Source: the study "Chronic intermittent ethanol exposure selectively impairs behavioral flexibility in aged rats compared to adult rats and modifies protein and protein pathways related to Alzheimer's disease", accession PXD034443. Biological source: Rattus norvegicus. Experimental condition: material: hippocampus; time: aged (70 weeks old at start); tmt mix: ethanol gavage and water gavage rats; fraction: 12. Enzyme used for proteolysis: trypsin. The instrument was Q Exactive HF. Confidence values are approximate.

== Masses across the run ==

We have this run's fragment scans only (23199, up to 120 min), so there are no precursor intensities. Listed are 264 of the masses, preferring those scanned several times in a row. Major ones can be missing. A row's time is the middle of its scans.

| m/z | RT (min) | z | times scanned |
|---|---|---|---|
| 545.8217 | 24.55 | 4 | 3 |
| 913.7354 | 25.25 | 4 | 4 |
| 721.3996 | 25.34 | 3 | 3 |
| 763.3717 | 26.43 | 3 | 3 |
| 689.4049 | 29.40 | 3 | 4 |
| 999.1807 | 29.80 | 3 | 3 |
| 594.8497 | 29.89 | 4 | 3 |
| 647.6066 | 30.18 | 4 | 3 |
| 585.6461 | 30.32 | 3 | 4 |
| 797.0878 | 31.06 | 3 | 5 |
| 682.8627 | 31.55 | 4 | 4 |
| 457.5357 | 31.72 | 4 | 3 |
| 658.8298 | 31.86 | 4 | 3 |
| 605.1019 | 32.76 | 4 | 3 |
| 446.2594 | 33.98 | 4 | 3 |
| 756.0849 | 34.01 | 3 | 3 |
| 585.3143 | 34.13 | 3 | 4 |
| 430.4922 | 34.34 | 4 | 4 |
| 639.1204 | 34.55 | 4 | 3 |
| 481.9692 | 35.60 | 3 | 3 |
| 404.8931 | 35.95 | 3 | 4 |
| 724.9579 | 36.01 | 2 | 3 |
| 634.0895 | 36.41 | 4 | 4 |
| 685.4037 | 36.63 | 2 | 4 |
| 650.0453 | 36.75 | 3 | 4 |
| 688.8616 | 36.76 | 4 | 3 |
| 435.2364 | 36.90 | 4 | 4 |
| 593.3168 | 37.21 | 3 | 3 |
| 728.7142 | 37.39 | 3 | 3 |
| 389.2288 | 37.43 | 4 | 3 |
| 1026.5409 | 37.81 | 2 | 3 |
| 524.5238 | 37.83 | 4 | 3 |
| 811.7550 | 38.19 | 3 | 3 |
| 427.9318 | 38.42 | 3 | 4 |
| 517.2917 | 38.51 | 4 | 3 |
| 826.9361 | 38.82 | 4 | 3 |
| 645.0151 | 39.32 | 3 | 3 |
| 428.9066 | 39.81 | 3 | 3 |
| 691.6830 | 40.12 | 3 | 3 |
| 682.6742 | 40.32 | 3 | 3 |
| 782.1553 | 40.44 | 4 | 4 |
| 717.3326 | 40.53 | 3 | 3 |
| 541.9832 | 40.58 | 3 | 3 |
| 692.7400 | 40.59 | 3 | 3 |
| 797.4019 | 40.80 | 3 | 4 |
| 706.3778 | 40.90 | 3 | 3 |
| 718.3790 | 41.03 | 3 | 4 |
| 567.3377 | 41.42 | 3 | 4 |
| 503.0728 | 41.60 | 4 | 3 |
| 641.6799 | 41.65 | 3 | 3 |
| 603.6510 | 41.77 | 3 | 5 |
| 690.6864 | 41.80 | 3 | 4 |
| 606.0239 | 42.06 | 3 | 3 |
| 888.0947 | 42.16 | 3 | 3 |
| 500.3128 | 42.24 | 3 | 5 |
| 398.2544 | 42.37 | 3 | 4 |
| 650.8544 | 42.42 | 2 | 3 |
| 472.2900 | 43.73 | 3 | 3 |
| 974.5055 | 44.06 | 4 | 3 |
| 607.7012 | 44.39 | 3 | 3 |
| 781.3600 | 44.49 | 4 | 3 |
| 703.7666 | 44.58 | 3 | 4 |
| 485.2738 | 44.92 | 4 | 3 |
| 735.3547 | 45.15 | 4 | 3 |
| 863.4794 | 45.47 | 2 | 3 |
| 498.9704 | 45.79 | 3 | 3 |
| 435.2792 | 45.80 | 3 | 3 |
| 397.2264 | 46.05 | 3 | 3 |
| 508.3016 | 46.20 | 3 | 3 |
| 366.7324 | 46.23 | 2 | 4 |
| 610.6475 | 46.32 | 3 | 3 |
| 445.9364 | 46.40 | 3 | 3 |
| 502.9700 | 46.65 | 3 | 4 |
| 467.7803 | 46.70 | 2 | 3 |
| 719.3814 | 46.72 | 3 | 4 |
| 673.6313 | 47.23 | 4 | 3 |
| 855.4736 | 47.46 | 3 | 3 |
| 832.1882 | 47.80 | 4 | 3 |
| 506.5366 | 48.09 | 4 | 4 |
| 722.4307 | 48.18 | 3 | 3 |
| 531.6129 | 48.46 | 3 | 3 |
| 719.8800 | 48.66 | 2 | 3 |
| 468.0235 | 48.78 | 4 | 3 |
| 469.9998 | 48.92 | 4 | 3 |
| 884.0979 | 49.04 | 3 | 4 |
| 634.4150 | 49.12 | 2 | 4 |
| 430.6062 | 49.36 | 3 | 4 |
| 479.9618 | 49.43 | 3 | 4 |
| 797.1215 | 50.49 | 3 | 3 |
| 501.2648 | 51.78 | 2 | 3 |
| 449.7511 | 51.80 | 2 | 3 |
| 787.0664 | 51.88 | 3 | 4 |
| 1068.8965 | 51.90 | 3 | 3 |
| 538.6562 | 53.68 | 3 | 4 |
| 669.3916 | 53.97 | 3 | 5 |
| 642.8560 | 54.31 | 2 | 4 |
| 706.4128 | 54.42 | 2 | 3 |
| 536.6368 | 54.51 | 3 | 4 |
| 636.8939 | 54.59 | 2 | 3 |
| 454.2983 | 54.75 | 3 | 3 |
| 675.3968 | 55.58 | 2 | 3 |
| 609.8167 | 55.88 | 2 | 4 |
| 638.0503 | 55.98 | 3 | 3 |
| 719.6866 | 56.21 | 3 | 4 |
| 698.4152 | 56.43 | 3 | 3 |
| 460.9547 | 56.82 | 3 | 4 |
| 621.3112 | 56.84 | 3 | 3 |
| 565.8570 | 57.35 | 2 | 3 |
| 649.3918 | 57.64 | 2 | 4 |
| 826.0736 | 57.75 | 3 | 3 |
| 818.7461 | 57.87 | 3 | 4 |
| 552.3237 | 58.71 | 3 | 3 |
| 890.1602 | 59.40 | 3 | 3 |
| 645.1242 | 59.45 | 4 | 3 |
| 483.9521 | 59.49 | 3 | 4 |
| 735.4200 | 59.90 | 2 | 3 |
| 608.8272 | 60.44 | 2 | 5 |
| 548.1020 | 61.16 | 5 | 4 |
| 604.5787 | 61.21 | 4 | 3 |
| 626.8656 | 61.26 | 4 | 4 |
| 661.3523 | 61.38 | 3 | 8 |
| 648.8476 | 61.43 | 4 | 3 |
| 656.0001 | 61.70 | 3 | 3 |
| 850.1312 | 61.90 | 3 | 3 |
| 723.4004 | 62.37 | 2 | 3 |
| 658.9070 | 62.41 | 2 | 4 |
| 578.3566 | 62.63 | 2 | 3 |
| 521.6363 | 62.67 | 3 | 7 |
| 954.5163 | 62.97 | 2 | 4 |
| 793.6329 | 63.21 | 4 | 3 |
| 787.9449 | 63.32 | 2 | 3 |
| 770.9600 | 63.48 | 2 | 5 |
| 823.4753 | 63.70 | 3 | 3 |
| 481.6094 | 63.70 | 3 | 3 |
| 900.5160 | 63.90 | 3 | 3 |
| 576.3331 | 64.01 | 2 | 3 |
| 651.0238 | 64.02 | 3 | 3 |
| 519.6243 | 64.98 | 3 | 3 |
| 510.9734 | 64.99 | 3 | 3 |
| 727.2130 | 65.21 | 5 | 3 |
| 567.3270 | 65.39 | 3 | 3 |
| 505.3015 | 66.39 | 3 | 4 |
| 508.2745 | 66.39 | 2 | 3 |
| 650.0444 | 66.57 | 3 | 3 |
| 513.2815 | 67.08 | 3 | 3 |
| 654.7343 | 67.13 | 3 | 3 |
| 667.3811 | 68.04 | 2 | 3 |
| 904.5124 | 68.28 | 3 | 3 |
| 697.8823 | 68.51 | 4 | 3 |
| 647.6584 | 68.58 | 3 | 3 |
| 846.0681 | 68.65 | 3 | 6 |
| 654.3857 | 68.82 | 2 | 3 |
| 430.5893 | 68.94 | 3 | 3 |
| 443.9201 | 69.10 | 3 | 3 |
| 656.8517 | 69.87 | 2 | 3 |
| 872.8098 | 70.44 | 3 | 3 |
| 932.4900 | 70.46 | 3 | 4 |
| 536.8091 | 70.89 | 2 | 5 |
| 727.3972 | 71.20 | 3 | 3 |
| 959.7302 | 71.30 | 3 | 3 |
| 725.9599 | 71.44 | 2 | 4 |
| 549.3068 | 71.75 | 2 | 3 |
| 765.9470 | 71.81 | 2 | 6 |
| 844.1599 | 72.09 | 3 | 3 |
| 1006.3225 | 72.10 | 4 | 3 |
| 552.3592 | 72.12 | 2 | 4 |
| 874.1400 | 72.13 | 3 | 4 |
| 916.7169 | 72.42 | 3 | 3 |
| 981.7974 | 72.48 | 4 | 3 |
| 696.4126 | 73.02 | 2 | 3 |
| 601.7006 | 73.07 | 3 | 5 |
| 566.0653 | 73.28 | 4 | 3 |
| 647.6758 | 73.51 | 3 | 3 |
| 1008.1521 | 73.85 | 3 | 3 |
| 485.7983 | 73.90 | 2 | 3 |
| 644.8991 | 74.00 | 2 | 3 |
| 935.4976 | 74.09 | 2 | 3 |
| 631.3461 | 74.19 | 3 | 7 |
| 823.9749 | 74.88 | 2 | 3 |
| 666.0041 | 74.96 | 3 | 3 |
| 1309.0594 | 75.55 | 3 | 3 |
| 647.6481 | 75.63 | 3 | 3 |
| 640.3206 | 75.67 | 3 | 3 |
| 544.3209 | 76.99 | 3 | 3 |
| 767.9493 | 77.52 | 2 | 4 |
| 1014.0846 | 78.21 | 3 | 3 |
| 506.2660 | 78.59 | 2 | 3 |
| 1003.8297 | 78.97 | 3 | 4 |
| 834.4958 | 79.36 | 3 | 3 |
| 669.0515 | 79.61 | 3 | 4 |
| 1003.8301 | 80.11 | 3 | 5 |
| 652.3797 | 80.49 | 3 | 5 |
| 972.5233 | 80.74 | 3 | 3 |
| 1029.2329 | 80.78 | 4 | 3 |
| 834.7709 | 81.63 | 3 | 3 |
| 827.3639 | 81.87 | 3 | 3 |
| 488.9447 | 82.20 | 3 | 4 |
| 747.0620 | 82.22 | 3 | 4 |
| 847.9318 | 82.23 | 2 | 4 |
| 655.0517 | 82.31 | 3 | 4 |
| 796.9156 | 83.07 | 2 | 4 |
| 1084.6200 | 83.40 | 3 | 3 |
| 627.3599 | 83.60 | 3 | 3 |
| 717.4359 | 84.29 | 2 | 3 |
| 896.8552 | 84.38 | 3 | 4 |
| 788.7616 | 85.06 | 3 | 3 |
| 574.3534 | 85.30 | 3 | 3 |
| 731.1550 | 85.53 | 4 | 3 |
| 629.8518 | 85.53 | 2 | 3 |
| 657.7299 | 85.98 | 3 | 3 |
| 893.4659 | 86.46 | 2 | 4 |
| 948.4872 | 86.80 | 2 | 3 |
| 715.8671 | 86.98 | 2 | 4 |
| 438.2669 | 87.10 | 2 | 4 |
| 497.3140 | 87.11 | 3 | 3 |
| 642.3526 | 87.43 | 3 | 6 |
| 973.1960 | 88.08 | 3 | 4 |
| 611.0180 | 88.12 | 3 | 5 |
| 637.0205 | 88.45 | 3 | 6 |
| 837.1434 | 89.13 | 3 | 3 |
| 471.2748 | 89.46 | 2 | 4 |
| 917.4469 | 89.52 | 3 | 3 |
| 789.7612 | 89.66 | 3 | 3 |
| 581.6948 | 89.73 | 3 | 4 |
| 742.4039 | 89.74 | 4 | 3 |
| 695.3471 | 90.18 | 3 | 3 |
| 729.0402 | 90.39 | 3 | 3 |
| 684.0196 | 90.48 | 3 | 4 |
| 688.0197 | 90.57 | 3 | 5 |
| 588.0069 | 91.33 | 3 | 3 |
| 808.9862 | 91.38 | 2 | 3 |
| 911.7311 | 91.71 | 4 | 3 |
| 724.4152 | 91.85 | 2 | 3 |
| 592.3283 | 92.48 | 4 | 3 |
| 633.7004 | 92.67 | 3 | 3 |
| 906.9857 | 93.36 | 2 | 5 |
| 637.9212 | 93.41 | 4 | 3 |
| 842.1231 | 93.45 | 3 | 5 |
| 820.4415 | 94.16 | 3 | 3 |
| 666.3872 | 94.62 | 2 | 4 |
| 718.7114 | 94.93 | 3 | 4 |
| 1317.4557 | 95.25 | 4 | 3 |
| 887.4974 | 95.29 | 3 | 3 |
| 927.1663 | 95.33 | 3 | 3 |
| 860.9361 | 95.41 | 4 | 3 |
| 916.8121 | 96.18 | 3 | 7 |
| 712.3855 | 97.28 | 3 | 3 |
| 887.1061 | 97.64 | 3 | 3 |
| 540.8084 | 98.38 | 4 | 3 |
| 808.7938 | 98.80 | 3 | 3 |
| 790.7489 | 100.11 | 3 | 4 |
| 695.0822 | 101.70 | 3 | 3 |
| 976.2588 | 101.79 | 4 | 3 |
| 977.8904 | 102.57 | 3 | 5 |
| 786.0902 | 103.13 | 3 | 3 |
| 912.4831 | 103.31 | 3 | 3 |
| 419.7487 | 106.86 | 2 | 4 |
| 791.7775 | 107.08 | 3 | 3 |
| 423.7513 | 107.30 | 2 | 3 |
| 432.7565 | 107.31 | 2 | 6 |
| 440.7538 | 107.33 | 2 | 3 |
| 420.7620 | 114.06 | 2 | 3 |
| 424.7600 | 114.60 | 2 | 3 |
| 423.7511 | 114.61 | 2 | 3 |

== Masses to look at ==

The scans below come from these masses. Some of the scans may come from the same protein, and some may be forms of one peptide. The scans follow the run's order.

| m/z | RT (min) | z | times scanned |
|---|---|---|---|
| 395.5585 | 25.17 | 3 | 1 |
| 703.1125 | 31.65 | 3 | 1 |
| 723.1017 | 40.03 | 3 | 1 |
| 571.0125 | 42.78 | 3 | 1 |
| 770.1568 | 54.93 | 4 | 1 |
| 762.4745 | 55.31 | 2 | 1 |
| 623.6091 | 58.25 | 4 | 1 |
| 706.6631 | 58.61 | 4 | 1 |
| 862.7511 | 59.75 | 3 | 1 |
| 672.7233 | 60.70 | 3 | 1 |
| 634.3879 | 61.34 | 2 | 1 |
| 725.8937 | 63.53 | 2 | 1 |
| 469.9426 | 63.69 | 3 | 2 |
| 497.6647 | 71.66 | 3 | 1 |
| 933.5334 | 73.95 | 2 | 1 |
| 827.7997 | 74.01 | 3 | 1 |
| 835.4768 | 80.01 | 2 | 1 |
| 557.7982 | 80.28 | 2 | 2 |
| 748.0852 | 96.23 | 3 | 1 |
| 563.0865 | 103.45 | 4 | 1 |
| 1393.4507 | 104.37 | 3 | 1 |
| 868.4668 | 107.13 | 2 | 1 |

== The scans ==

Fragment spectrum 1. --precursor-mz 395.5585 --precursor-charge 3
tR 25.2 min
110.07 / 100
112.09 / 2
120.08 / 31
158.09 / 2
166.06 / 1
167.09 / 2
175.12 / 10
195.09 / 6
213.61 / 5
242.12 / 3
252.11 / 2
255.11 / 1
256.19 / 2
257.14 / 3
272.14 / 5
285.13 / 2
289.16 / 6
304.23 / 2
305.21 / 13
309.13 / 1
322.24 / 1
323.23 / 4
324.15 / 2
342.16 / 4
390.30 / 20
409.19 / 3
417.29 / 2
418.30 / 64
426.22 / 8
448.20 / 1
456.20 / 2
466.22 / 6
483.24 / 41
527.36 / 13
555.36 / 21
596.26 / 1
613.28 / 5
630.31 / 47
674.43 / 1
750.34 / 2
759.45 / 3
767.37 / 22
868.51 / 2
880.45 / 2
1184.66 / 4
Call: (+304.21)-LHFGHNR (confidence 99%)
Labelled peaks:
mz,ion
110.07,immonium H
418.30,b1
630.31,y5
483.24,y4
120.08,immonium F
767.37,y6
555.36,b2
390.30,a1
527.36,a2
305.21,cleaved tag
175.12,y1
426.22,y3
289.16,y2
195.09,int. GH
466.22,y4-NH3
213.61,y3^2
613.28,y5-NH3
272.14,y2-NH3
342.16,int. HFG
1184.66,precursor
409.19,y3-NH3
242.12,y4^2
759.45,b4
257.14,int. HF-CO
112.09,immonium R-NH3
167.09,int. GH-CO
285.13,int. HF
252.11,int. HN
750.34,y6-NH3
456.20,int. FGHN
158.09,y1-NH3
309.13,int. GHN
674.43,a3

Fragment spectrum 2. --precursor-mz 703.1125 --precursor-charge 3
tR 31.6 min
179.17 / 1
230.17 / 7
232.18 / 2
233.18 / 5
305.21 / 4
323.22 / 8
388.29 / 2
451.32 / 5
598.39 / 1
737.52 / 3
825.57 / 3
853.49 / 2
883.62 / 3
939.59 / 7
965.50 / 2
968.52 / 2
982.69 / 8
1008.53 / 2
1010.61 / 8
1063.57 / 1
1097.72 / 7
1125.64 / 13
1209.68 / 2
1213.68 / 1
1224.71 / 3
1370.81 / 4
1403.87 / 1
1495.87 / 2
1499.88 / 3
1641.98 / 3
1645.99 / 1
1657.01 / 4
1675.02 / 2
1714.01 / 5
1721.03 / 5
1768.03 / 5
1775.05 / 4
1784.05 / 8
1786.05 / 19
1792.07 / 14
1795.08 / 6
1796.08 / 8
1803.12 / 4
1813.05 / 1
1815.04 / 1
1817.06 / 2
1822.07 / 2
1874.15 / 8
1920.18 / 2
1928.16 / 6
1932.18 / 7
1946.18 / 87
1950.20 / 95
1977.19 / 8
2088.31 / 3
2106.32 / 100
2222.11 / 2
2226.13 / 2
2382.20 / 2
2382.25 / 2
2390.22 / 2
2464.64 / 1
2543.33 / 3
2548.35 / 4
Call: (+304.21)-K(+304.21)SADDVK(+304.21)K(+304.21) (confidence 90%)
Labelled peaks:
mz,ion
1125.64,b5
982.69,y3
1010.61,b4
1097.72,y4
451.32,y1
1370.81,y7
305.21,cleaved tag
1657.01,b7
737.52,b1
1224.71,b6
883.62,y2

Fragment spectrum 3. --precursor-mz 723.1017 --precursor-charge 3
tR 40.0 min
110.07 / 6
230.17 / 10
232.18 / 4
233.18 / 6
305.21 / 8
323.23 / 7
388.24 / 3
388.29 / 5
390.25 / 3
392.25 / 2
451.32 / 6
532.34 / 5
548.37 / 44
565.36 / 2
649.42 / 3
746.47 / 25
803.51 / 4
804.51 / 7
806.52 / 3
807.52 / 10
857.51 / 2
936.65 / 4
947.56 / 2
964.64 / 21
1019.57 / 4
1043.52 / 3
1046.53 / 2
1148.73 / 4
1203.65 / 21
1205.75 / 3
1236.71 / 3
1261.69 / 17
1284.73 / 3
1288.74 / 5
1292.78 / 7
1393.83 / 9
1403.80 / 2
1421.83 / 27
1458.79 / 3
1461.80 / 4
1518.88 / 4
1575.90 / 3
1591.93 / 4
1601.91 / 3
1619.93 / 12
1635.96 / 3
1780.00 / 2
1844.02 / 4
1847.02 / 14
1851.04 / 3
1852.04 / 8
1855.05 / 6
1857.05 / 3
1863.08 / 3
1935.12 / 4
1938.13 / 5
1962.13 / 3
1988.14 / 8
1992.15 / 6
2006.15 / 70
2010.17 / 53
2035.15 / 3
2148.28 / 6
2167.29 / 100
Call: (+304.21)-GGLK(+304.21)PSGSEPTPK(+304.21) (confidence 99%)
Labelled peaks:
mz,ion
2167.29,precursor
548.37,y2
1421.83,b9
746.47,y4
1203.65,y9
964.64,b4
1619.93,b11
1393.83,a9
305.21,cleaved tag
1292.78,b8
451.32,y1
532.34,b3
1019.57,y7
1591.93,a11
1148.73,b6
936.65,a4
1518.88,b10
1205.75,b7
649.42,y3
1601.91,b11-H2O
1635.96,y10
857.51,y5-H2O
1403.80,b9-H2O

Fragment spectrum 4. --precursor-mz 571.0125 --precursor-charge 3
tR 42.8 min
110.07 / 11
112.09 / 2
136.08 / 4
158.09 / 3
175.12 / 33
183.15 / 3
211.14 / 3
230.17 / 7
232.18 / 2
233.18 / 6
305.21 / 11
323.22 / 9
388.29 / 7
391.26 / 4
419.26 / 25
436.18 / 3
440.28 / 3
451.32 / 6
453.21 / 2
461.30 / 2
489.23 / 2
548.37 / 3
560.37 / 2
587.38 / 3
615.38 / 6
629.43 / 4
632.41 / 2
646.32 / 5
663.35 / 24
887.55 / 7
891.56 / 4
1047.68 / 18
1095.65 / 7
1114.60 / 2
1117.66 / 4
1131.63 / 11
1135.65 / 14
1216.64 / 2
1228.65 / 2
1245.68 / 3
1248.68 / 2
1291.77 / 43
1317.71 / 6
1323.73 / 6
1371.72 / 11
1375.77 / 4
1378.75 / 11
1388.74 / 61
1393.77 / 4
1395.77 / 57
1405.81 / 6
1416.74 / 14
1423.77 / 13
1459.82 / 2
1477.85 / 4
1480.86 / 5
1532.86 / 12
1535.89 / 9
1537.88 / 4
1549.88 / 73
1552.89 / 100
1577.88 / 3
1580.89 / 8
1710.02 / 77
Call: (+304.21)-NPVK(+304.21)PLYDR picked at isotope +1 (confidence 99%)
Labelled peaks:
mz,ion
1710.02,precursor
1291.77,y8
175.12,y1
419.26,b1
663.35,y5
1047.68,b4
305.21,cleaved tag
1095.65,y6
615.38,b3
646.32,y5-NH3
629.43,int. PVK(+304.21)
136.08,immonium Y
391.26,a1
158.09,y1-NH3
587.38,a3
436.18,y3-NH3
112.09,immonium R-NH3
453.21,y3
489.23,int. PLYD

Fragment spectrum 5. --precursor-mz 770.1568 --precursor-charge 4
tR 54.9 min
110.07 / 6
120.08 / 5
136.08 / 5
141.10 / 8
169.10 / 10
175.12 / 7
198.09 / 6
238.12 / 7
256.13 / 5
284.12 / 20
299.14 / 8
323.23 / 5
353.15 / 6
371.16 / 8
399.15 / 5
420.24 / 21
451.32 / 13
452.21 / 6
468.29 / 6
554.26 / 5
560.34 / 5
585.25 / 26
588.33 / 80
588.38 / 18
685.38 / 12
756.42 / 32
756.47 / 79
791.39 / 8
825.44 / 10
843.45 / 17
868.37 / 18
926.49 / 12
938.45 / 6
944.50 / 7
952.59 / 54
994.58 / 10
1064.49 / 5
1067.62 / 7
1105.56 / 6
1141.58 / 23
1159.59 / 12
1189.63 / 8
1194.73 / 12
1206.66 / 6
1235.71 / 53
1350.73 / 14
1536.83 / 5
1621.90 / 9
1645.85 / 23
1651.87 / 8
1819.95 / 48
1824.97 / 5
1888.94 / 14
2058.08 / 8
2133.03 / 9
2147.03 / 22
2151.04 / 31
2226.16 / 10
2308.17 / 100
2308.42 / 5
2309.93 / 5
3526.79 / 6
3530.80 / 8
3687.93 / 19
Call: (+304.21)-DPAPASTQSVPADSVDPADPVPAHK(+304.21) (confidence 99%)
Labelled peaks:
mz,ion
588.33,b3
756.47,y4
952.59,y6
1235.71,y9
1819.95,y15
756.42,b5
585.25,int. PADSVD
1141.58,b9-H2O
420.24,b1
284.12,int. PAD
588.38,y2
843.45,b6
1350.73,y10
451.32,y1
685.38,b4
926.49,b7-H2O
1159.59,b9
825.44,b6-H2O
169.10,int. PA
371.16,int. PADS
1651.87,y13
141.10,int. PA-CO
1067.62,y7
238.12,int. PAS-H2O
944.50,b7
110.07,immonium H
560.34,a3
1536.83,y12
399.15,int. DPAD
256.13,int. PAS

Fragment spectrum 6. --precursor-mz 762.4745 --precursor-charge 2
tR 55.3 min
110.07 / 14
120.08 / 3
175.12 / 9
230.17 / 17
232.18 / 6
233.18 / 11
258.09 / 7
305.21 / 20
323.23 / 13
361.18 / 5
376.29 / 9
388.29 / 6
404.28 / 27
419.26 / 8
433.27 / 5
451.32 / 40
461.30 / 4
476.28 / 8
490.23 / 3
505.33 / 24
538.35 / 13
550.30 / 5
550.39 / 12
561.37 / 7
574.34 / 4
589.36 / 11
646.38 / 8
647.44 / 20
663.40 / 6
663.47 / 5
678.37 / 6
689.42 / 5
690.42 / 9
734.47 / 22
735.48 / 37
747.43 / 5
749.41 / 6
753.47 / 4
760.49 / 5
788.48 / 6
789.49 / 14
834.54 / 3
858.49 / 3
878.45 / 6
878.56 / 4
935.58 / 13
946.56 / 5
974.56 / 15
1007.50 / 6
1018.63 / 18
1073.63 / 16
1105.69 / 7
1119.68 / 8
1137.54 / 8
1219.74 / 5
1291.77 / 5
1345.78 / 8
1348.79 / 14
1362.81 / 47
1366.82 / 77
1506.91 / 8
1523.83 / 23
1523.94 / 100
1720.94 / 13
Call: (+304.21)-NGIGTNLVK(+304.21) (confidence 99%)
Labelled peaks:
mz,ion
1523.94,precursor
451.32,y1
305.21,cleaved tag
1073.63,b8
974.56,b7
935.58,y6
550.39,y2
589.36,b3
476.28,b2
419.26,b1
646.38,b4
1105.69,y8
561.37,a3
946.56,a7
663.47,y3
747.43,b5
760.49,y4-NH3
753.47,precursor-H2O^2
878.56,y5

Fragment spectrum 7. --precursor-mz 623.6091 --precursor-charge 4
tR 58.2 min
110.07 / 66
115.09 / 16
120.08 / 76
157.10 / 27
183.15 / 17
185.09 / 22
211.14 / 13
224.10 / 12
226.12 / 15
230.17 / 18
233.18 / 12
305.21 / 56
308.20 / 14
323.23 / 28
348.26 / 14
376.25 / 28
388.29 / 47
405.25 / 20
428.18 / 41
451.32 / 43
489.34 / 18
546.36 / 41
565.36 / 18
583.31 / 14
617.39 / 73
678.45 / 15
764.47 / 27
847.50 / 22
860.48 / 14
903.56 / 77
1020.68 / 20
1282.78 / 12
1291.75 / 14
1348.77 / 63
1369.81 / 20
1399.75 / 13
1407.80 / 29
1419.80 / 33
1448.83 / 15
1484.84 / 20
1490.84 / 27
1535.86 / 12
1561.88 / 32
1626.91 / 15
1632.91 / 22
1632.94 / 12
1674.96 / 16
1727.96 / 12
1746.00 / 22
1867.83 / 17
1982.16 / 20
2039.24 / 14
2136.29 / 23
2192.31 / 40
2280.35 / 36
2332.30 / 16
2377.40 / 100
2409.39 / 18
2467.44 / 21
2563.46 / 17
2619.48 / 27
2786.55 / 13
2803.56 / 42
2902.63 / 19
Call: (+304.21)-AIGAFTAADSFDHK(+304.21)K(+304.21) (confidence 99%)
Labelled peaks:
mz,ion
120.08,immonium F
617.39,b4
110.07,immonium H
305.21,cleaved tag
451.32,y1
546.36,b3
376.25,b1
764.47,b5
847.50,b6-H2O
1369.81,y6
1484.84,y7
1020.68,y3
489.34,b2
1626.91,y9
348.26,a1
1727.96,y10
1282.78,y5

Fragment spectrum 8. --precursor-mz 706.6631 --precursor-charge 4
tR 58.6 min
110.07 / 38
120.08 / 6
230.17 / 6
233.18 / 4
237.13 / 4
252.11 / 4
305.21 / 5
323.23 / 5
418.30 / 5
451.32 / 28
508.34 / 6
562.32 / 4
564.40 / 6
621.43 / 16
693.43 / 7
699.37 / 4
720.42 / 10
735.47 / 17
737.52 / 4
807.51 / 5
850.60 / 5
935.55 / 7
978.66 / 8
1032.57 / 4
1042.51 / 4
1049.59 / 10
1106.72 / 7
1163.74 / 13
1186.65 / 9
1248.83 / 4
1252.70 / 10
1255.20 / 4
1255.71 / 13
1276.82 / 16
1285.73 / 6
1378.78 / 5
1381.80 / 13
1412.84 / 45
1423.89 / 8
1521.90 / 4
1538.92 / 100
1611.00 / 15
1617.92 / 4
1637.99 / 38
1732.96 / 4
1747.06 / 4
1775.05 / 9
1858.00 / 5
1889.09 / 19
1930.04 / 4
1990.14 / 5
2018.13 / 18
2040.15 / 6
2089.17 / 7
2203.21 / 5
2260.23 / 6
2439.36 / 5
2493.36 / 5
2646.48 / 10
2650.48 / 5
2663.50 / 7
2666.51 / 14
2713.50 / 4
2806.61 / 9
Call: (+304.21)-K(+304.21)IQQGLFDVHNEANGIK(+304.21) (confidence 99%)
Labelled peaks:
mz,ion
1538.92,b8
1637.99,b9
110.07,immonium H
451.32,y1
1889.09,b11
2018.13,b12
735.47,y4
1276.82,b6
621.43,y3
1163.74,b5
1049.59,y7
1775.05,b10
1186.65,y8
978.66,b3
1423.89,b7
935.55,y6
2089.17,b13
1106.72,b4
2260.23,b15
1285.73,y9
120.08,immonium F
564.40,y2
1990.14,a12
850.60,b2
305.21,cleaved tag
2203.21,b14
1248.83,a6
737.52,b1
1747.06,a10
252.11,int. HN
1521.90,b8-NH3
1032.57,y7-NH3
237.13,int. VH

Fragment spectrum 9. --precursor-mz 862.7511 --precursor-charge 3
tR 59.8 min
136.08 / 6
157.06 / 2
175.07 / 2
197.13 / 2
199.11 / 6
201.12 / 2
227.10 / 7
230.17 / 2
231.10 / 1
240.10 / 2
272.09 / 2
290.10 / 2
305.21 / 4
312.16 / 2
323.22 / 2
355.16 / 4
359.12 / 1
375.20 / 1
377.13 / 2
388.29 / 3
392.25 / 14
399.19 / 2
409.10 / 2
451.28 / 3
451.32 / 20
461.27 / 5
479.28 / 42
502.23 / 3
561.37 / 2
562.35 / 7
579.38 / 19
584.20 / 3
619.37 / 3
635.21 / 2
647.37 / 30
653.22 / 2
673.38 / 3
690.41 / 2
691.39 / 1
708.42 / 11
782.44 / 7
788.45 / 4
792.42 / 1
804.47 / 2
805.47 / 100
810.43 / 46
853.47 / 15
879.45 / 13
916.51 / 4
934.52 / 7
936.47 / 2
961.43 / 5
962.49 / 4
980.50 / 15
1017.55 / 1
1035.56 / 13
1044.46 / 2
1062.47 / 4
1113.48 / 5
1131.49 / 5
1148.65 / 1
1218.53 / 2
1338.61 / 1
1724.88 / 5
Call: (+304.21)-SSPAYC(+47.98)TSSSDITEPEQK(+304.21) (confidence 90%)
Labelled peaks:
mz,ion
805.47,y4
810.43,b5
479.28,b2
647.37,b4
451.32,y1
579.38,y2
392.25,b1
1035.56,y6
708.42,y3
227.10,int. EP
782.44,a5
562.35,y2-NH3
934.52,y5
136.08,immonium Y
199.11,int. EP-CO
461.27,b2-H2O
1131.49,b8-H2O
961.43,b6
305.21,cleaved tag
916.51,y5-H2O
1062.47,b7
788.45,y4-NH3
355.16,int. PEQ
584.20,int. PAYC(+47.98)T
619.37,a4
451.28,a2
561.37,y2-H2O
1044.46,b7-H2O
690.41,y3-H2O
272.09,int. SSD-H2O
377.13,int. SSSD
290.10,int. SSD
1218.53,b9-H2O
157.06,int. SS-H2O
175.07,int. SS
691.39,y3-NH3
231.10,int. TE
1148.65,y7
792.42,b5-H2O
1017.55,y6-H2O

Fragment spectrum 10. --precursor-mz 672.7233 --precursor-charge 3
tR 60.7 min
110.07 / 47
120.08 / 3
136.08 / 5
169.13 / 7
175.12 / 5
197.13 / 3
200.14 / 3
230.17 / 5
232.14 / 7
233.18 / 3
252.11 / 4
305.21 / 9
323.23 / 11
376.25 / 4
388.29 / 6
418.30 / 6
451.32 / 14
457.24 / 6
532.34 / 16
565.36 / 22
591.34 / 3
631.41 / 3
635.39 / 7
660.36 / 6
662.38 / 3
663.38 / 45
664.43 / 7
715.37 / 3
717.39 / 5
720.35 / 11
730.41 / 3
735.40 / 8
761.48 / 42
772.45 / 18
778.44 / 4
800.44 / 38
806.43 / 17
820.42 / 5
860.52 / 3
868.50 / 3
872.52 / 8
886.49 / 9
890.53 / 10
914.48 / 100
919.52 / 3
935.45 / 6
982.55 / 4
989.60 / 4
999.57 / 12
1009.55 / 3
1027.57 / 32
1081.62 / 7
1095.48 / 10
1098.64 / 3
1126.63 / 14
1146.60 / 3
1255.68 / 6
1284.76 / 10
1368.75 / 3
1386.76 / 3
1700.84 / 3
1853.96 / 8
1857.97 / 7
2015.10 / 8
Call: (+304.21)-LNMHNLVEPVNK(+304.21) (confidence 99%)
Labelled peaks:
mz,ion
914.48,b5
110.07,immonium H
663.38,b3
761.48,y4
800.44,b4
1027.57,b6
565.36,y2
772.45,a4
532.34,b2
451.32,y1
1126.63,b7
999.57,a6
890.53,y5
886.49,a5
305.21,cleaved tag
872.52,y5-H2O
635.39,a3
664.43,y3
169.13,int. PV-CO
418.30,b1
1255.68,b8
989.60,y6
252.11,int. HN
1098.64,a7
1009.55,b6-H2O
197.13,int. PV
Probable second peptide in the scan: (+304.21)-ASQSGALC(+57.02)DVSEELSR, charge 3, m/z 671.67; its peaks: y1 175.12, b3 591.34, y6 720.35, b5 735.40, b6 806.43, b7 919.52

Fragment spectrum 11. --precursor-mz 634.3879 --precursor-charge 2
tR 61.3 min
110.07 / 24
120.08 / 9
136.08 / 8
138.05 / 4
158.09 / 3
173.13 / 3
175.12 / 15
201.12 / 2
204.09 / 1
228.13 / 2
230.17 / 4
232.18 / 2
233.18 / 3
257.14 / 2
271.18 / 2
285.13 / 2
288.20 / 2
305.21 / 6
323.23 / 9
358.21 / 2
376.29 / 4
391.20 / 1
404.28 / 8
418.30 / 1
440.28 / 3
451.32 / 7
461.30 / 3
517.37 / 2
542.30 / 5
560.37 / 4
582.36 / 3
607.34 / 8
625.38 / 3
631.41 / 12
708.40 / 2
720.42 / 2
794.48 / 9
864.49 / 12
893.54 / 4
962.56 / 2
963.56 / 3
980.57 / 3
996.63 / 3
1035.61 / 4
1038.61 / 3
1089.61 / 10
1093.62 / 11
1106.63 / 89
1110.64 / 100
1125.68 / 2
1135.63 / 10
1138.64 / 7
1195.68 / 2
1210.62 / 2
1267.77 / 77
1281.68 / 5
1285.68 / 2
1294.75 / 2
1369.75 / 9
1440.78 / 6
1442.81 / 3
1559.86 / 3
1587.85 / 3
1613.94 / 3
Call: (+304.21)-VGVAYVSIR (confidence 99%)
Labelled peaks:
mz,ion
1267.77,precursor
175.12,y1
631.41,b4
864.49,y8
794.48,b5
136.08,immonium Y
404.28,b1
305.21,cleaved tag
560.37,b3
376.29,a1
893.54,b6
980.57,b7
461.30,b2
625.38,precursor-H2O^2
158.09,y1-NH3
358.21,y3-NH3
271.18,y2-NH3
708.40,y6
962.56,b7-H2O
288.20,y2

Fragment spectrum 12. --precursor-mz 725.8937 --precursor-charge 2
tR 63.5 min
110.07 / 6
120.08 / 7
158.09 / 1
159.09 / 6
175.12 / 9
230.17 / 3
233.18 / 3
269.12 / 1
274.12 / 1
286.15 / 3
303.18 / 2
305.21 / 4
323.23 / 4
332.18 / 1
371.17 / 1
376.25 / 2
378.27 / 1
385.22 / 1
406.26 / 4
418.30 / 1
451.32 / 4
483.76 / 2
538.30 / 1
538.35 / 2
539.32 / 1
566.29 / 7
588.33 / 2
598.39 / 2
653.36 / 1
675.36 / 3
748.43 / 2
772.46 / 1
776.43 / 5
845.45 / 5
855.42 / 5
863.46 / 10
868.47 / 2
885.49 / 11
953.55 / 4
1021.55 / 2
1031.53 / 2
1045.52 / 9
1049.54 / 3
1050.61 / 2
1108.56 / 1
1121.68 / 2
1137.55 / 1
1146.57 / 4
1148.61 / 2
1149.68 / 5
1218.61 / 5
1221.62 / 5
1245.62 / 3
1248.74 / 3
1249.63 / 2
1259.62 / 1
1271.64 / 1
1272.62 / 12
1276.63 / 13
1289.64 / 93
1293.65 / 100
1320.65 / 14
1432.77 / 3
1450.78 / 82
Call: (+304.21)-TC(+57.02)PLSWVQR (confidence 99%)
Labelled peaks:
mz,ion
1450.78,precursor
885.49,y7
863.46,b5
175.12,y1
1045.52,y8
566.29,b2
159.09,immonium W
776.43,b4
845.45,b5-H2O
406.26,b1
305.21,cleaved tag
286.15,y2-NH3
675.36,y5
1049.54,b6
1148.61,b7
588.33,y4
748.43,a4
303.18,y2
1031.53,b6-H2O
868.47,y7-NH3
1021.55,a6
538.30,a2
158.09,y1-NH3
378.27,a1
385.22,y3-NH3

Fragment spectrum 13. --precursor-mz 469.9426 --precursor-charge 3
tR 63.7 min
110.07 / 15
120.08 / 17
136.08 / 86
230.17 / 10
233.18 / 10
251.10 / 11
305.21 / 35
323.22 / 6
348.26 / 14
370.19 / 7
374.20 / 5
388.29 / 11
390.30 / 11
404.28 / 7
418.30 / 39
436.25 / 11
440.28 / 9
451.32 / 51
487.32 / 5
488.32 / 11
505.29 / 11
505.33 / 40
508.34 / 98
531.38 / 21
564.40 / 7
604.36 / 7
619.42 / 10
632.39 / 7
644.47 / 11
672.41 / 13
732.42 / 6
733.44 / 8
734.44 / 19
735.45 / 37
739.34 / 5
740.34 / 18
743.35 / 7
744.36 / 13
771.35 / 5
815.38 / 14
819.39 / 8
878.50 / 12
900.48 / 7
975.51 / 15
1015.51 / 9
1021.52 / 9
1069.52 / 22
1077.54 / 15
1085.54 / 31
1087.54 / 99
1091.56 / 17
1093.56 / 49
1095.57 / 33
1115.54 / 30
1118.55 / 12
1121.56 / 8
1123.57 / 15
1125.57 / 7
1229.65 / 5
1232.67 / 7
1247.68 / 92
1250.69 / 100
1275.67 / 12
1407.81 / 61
Call: no confident match

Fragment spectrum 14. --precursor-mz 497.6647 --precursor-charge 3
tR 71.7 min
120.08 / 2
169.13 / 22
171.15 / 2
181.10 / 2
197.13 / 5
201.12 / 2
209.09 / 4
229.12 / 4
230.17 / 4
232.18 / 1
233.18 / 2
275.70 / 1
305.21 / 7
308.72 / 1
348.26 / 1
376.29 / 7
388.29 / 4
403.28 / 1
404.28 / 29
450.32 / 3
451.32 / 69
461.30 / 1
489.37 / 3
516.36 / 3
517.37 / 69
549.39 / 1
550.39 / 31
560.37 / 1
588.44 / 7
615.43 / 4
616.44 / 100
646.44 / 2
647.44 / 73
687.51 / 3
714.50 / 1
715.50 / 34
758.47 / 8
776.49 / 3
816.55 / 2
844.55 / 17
Call: (+304.21)-VLVVEPVK(+304.21) (confidence 99%)
Labelled peaks:
mz,ion
616.44,b3
647.44,y3
451.32,y1
517.37,b2
715.50,b4
550.39,y2
404.28,b1
169.13,int. PV-CO
844.55,b5
758.47,y4-H2O
588.44,a3
305.21,cleaved tag
376.29,a1
197.13,int. PV
229.12,int. VE
776.49,y4
489.37,a2
687.51,a4
201.12,int. VE-CO
816.55,a5
275.70,y2^2

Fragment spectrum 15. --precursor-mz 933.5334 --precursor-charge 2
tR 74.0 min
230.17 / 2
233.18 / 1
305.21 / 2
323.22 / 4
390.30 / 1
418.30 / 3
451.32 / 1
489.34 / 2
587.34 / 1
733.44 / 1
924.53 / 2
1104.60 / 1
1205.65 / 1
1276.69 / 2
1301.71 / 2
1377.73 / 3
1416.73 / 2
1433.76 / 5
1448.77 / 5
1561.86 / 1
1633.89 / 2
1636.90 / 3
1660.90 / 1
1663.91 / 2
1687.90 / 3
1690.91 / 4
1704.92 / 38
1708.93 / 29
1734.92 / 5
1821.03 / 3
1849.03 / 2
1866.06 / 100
Call: (+304.21)-LATATFAGIENK(+304.21) with a sodium ion in place of a proton (+21.982 Da); the site is not settled (confidence 40%)
Labelled peaks:
mz,ion
1866.06,precursor
1448.77,y11
418.30,b1
1377.73,y10
924.53,precursor-H2O^2
305.21,cleaved tag
1301.71,b10
489.34,b2
1276.69,y9
1205.65,y8
1104.60,y7
390.30,a1
451.32,y1

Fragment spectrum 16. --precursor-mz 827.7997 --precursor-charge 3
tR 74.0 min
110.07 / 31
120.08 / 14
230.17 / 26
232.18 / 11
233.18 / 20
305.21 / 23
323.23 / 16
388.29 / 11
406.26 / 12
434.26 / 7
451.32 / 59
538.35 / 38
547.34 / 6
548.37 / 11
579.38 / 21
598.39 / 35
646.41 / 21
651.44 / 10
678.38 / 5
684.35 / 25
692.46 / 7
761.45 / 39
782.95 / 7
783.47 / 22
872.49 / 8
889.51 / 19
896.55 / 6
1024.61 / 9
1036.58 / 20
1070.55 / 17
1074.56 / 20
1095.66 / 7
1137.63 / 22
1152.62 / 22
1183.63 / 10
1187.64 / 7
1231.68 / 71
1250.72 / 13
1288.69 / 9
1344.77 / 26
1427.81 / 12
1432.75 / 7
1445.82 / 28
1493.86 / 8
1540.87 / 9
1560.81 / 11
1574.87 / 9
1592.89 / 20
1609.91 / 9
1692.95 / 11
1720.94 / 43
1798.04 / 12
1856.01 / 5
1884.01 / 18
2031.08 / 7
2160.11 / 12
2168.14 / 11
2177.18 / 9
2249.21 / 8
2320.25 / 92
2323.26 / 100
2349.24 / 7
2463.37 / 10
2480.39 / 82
Call: (+304.21)-TYDK(+304.21)DITFQYFK(+304.21) (confidence 99%)
Labelled peaks:
mz,ion
1231.68,b5
451.32,y1
1720.94,b9
761.45,y3
598.39,y2
1445.82,b7
1344.77,b6
684.35,b3
305.21,cleaved tag
1137.63,y6
1036.58,y5
1592.89,b8
889.51,y4
1884.01,b10
120.08,immonium F
1250.72,y7
1798.04,y9
406.26,b1
1427.81,b7-H2O
1692.95,a9
1574.87,b8-H2O
872.49,y4-NH3
2031.08,b11
1856.01,a10

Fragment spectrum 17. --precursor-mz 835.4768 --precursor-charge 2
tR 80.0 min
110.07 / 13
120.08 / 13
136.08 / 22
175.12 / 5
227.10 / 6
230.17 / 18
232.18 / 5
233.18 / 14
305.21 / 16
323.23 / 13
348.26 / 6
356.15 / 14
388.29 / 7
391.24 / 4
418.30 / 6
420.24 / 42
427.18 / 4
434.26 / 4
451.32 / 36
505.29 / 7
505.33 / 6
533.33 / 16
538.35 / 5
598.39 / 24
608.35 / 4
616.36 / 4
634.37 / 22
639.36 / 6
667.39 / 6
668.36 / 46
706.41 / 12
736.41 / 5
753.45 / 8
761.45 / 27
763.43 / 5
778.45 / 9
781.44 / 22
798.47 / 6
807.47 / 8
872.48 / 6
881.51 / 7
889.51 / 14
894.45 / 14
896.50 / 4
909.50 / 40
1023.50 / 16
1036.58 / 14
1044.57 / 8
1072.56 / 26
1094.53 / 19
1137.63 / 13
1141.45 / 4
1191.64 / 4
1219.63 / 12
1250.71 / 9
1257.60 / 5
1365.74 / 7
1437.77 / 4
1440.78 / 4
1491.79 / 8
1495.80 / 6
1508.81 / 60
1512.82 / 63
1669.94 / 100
Against scan 16, this peptide measures about 811.44 Da lighter. The peaks in common include that scan's y1, y2, y3, y4, y5, y6 and y7. Moved by the same mass: scan 16's b5 to 420.24 (b1 here), b6 to 533.33 (b2 here), b7 to 634.37 (b3 here), b8 to 781.44 (b4 here), b9 to 909.50 (b5 here).
Call: (+304.21)-DITFQYFK(+304.21) (confidence 99%)
Labelled peaks:
mz,ion
1669.94,precursor
420.24,b1
909.50,b5
451.32,y1
761.45,y3
1072.56,b6
598.39,y2
136.08,immonium Y
781.44,b4
634.37,b3
305.21,cleaved tag
533.33,b2
889.51,y4
1036.58,y5
120.08,immonium F
1137.63,y6
1219.63,b7
1250.71,y7
753.45,a4
1044.57,a6
881.51,a5
505.33,a2
872.48,y4-NH3
763.43,b4-H2O
616.36,b3-H2O
1191.64,a7

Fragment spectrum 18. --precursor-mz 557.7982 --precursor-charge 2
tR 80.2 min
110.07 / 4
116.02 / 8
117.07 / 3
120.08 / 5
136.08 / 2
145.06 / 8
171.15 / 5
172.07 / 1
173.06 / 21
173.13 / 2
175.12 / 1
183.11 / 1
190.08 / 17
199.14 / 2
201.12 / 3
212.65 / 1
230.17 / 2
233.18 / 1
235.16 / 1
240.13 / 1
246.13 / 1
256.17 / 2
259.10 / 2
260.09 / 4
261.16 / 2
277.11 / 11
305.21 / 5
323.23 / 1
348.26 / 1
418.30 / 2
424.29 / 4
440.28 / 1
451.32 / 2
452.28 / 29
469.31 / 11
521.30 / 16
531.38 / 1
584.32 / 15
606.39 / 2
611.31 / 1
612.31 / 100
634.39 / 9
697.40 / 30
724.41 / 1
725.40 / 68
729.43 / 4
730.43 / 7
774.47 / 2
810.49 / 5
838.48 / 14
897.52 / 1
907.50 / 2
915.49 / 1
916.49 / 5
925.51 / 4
Call: (+304.21)-FC(+57.02)IISGN (confidence 95%)
Labelled peaks:
mz,ion
612.31,b2
725.40,b3
697.40,a3
452.28,b1
173.06,y2-NH3
190.08,y2
584.32,a2
838.48,b4
277.11,y3
145.06,int. SG
120.08,immonium F
305.21,cleaved tag
810.49,a4
424.29,a1
925.51,b5
260.09,y3-NH3
117.07,int. SG-CO
201.12,int. IS
907.50,b5-H2O
259.10,y3-H2O
173.13,int. IS-CO
172.07,y2-H2O
897.52,a5
183.11,int. IS-H2O

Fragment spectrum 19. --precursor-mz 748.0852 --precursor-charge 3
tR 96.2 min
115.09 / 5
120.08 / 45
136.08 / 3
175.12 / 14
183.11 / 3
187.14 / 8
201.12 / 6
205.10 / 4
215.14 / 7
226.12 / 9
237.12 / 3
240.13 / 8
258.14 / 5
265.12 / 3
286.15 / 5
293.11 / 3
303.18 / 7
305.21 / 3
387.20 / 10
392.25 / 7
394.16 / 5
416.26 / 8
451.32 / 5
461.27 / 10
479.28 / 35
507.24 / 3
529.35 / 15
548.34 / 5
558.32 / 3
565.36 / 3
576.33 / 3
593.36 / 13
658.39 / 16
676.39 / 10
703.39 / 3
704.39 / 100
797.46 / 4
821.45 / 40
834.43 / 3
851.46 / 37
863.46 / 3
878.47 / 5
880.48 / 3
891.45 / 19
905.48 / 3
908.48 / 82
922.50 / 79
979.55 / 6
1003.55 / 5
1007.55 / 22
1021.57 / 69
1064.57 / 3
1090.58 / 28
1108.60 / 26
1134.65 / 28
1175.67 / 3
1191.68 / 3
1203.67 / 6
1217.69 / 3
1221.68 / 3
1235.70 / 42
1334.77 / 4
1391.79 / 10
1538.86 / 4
Call: (+304.21)-SSPQFGVTLVTYELLQR (confidence 99%)
Labelled peaks:
mz,ion
704.39,b4
908.48,b6
922.50,y7
1021.57,y8
120.08,immonium F
1235.70,y10
821.45,y6
851.46,b5
479.28,b2
1090.58,b8-H2O
1134.65,y9
1108.60,b8
1007.55,b7
891.45,b6-NH3
658.39,y5
529.35,y4
175.12,y1
676.39,a4
1391.79,y12
461.27,b2-H2O
226.12,int. PQ
416.26,y3
240.13,int. GVT-H2O
187.14,int. TL-CO
303.18,y2
215.14,int. TL
392.25,b1
201.12,int. VT
979.55,a7
1203.67,b9-H2O
258.14,int. GVT
286.15,y2-NH3
394.16,int. TYE
1003.55,y8-H2O
548.34,a3
1334.77,y11
205.10,int. FG
1538.86,y13
136.08,immonium Y
558.32,b3-H2O
1221.68,b9
834.43,b5-NH3
507.24,int. TYEL
576.33,b3
183.11,int. VT-H2O
237.12,int. TY-CO
265.12,int. TY
305.21,cleaved tag
1217.69,y10-H2O
905.48,y7-NH3
880.48,a6
293.11,int. YE

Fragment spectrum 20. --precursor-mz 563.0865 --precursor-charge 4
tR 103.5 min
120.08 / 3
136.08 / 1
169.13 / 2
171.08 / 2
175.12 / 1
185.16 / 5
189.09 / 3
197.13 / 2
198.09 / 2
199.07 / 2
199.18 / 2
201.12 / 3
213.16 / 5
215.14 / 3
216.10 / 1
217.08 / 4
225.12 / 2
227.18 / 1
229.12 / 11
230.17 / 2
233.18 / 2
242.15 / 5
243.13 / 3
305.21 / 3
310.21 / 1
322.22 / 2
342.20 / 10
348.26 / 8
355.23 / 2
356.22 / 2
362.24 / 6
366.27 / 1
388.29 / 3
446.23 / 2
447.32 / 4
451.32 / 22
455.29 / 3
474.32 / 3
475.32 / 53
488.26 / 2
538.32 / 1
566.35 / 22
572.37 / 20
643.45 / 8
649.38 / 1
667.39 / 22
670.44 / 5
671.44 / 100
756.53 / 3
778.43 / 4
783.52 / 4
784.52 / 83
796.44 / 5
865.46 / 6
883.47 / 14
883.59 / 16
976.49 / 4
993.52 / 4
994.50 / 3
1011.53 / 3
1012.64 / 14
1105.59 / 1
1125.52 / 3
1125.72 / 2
Call: (+304.21)-GLPVLVELLQSETDK(+304.21) (confidence 99%)
Labelled peaks:
mz,ion
671.44,b4
784.52,b5
475.32,b2
451.32,y1
566.35,y2
667.39,y3
572.37,b3
883.59,b6
1012.64,b7
883.47,y5
229.12,int. VE
342.20,int. LVE
643.45,a4
362.24,b1
865.46,y5-H2O
213.16,int. VL
185.16,int. VL-CO
796.44,y4
242.15,int. LQ
217.08,int. SE
447.32,a2
993.52,y6-H2O
778.43,y4-H2O
305.21,cleaved tag
243.13,int. EL
1011.53,y6
994.50,y6-NH3
455.29,int. LVEL
756.53,a5
215.14,int. EL-CO
201.12,int. VE-CO
189.09,int. SE-CO
199.18,int. LL-CO
199.07,int. SE-H2O
198.09,int. QS-H2O
225.12,int. EL-H2O
1125.72,b8
356.22,int. ELL
197.13,int. PV
355.23,int. LLQ
169.13,int. PV-CO
227.18,int. LL
649.38,y3-H2O
216.10,int. QS
538.32,int. PVLVE
310.21,int. LPV

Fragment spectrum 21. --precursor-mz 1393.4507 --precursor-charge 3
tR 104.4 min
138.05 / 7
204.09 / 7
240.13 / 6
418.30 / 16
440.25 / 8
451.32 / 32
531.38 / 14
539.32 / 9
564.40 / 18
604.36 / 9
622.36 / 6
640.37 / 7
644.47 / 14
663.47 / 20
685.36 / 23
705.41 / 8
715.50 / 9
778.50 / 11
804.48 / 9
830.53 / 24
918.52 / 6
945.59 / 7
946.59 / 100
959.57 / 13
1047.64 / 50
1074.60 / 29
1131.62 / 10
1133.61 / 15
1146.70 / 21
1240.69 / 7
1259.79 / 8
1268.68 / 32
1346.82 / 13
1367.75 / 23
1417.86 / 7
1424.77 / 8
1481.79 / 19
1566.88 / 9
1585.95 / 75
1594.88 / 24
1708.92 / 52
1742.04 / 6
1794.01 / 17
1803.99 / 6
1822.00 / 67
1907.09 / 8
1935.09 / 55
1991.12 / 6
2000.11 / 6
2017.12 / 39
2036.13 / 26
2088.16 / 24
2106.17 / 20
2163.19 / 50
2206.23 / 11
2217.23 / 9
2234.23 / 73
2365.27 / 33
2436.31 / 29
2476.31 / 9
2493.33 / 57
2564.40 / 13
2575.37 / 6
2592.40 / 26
Call: (+304.21)-LLLADEN(+0.98)GHVGGINLLTAGAMAGVPAASLVTPADVIK(+304.21) (confidence 99%)
Labelled peaks:
mz,ion
946.59,y6
1585.95,y13
1822.00,b15
1935.09,b16
1708.92,b14
1047.64,y7
1268.68,b9
451.32,y1
1074.60,b7
2036.13,b17
1594.88,b13
830.53,b5
1367.75,b10
1146.70,y8
663.47,y3
1481.79,b12
564.40,y2
1794.01,a15
418.30,b1
644.47,b3
531.38,b2
959.57,b6
1346.82,y10
778.50,y4
1131.62,b8
2476.31,b23-H2O
715.50,b4
1566.88,a13
2217.23,b20-H2O
539.32,int. PAASLV
1424.77,b11
1259.79,y9
440.25,int. PAASL
1907.09,a16
1417.86,y11
1240.69,a9
2575.37,b24-H2O
1742.04,y15
1803.99,b15-H2O
240.13,int. PAA

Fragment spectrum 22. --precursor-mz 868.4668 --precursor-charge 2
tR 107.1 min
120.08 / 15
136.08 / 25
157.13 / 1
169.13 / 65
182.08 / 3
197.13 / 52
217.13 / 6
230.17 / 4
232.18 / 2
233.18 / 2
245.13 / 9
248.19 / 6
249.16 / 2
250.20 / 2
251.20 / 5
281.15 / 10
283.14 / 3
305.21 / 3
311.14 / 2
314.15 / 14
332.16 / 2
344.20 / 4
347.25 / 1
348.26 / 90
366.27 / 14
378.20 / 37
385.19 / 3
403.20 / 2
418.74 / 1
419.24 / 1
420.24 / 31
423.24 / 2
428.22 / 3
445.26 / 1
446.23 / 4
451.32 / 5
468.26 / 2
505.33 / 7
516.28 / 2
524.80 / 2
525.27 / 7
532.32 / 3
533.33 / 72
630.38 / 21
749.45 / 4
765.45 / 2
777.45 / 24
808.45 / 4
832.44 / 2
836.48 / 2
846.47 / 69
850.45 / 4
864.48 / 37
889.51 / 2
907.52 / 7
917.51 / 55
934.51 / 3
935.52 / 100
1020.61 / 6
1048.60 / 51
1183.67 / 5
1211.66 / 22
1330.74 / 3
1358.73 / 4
Call: (+304.21)-DIPFSAIYFPVY (confidence 99%)
Labelled peaks:
mz,ion
935.52,b6
533.33,b2
846.47,b5-H2O
169.13,int. PV-CO
917.51,b6-H2O
197.13,int. PV
1048.60,b7
378.20,y3
864.48,b5
420.24,b1
136.08,immonium Y
777.45,b4
1211.66,b8
630.38,b3
120.08,immonium F
314.15,int. PFS-H2O
281.15,y2
245.13,int. PF
505.33,a2
907.52,a6
525.27,y4
217.13,int. PF-CO
1020.61,a7
1183.67,a8
749.45,a4
344.20,int. FPV
1358.73,b9
283.14,int. YF-CO
182.08,y1
1330.74,a9
305.21,cleaved tag
836.48,a5
332.16,int. PFS
516.28,int. PFSAI
311.14,int. YF
403.20,int. PFSA

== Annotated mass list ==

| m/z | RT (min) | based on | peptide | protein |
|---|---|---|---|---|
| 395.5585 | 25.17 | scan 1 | (+304.21)-LHFGHNR | Slc25a12 |
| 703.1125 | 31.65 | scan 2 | (+304.21)-K(+304.21)SADDVK(+304.21)K(+304.21) | Pvalb |
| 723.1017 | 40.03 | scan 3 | (+304.21)-GGLK(+304.21)PSGSEPTPK(+304.21) | Slc25a12 |
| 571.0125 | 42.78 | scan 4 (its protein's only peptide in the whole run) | (+304.21)-NPVK(+304.21)PLYDR picked at isotope +1 | Fam13c (rests on one peptide) |
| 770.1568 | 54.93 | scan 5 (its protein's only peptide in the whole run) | (+304.21)-DPAPASTQSVPADSVDPADPVPAHK(+304.21) | Fam13c (rests on one peptide) |
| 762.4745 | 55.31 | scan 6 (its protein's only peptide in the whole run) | (+304.21)-NGIGTNLVK(+304.21) | Naa30 (rests on one peptide) |
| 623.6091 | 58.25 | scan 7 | (+304.21)-AIGAFTAADSFDHK(+304.21)K(+304.21) | Pvalb |
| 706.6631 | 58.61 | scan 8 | (+304.21)-K(+304.21)IQQGLFDVHNEANGIK(+304.21) | a variant or close relative of Rab2a |
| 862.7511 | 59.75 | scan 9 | (+304.21)-SSPAYC(+47.98)TSSSDITEPEQK(+304.21) | Syngap1 |
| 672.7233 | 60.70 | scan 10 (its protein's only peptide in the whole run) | (+304.21)-LNMHNLVEPVNK(+304.21) | Dcp1a (rests on one peptide) |
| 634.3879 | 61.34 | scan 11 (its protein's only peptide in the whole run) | (+304.21)-VGVAYVSIR | Dgkq (rests on one peptide) |
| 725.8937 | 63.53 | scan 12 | (+304.21)-TC(+57.02)PLSWVQR | Dip2b |
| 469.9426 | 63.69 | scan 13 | no label | - |
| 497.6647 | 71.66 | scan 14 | (+304.21)-VLVVEPVK(+304.21) | Trappc14 |
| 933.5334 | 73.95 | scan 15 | (+304.21)-LATATFAGIENK(+304.21) plus a sodium ion in place of a proton (+21.982 Da), site not determined (only a guess) | Slc25a12, if the peptide is right |
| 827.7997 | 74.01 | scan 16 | (+304.21)-TYDK(+304.21)DITFQYFK(+304.21) | Rcan1 |
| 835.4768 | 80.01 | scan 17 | (+304.21)-DITFQYFK(+304.21) | Rcan1 |
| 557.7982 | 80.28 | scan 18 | (+304.21)-FC(+57.02)IISGN | Syngap1 |
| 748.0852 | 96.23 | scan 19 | (+304.21)-SSPQFGVTLVTYELLQR | Slc25a12 |
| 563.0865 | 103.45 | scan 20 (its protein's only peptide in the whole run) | (+304.21)-GLPVLVELLQSETDK(+304.21) | Arvcf (rests on one peptide) |
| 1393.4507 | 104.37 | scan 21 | (+304.21)-LLLADEN(+0.98)GHVGGINLLTAGAMAGVPAASLVTPADVIK(+304.21) | Slc25a12 |
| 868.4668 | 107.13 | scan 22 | (+304.21)-DIPFSAIYFPVY | Slc25a12 |

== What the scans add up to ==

- Scans 1, 3, 19, 21 and 22: 5 peptides of Electrogenic aspartate/glutamate antiporter SLC25A12, mitochondrial (Slc25a12, F1LX07). These scans cover residues 135-141, 490-501, 506-542, 586-602 and 609-621 of its 676 residues. Scan 15 may belong here too.
- Scans 2 and 7: 2 peptides of Parvalbumin alpha (Pvalb, P02625). These scans cover residues 15-29 and 39-46 of its 110 residues.
- Scans 4 and 5: 2 peptides of Family with sequence similarity 13, member C (Fam13c, A0ABK0LGU6). These scans cover residues 318-342 and 554-562 of its 718 residues.
- Scans 9 and 18: 2 peptides of Ras/Rap GTPase-activating protein SynGAP (Syngap1, Q9QUH6). These scans cover residues 48-54 and 816-833 of its 1308 residues.
- Scans 16 and 17: 2 peptides of Calcipressin-1 (Rcan1, Q6IN33). These scans cover residues 38-49 of its 199 residues.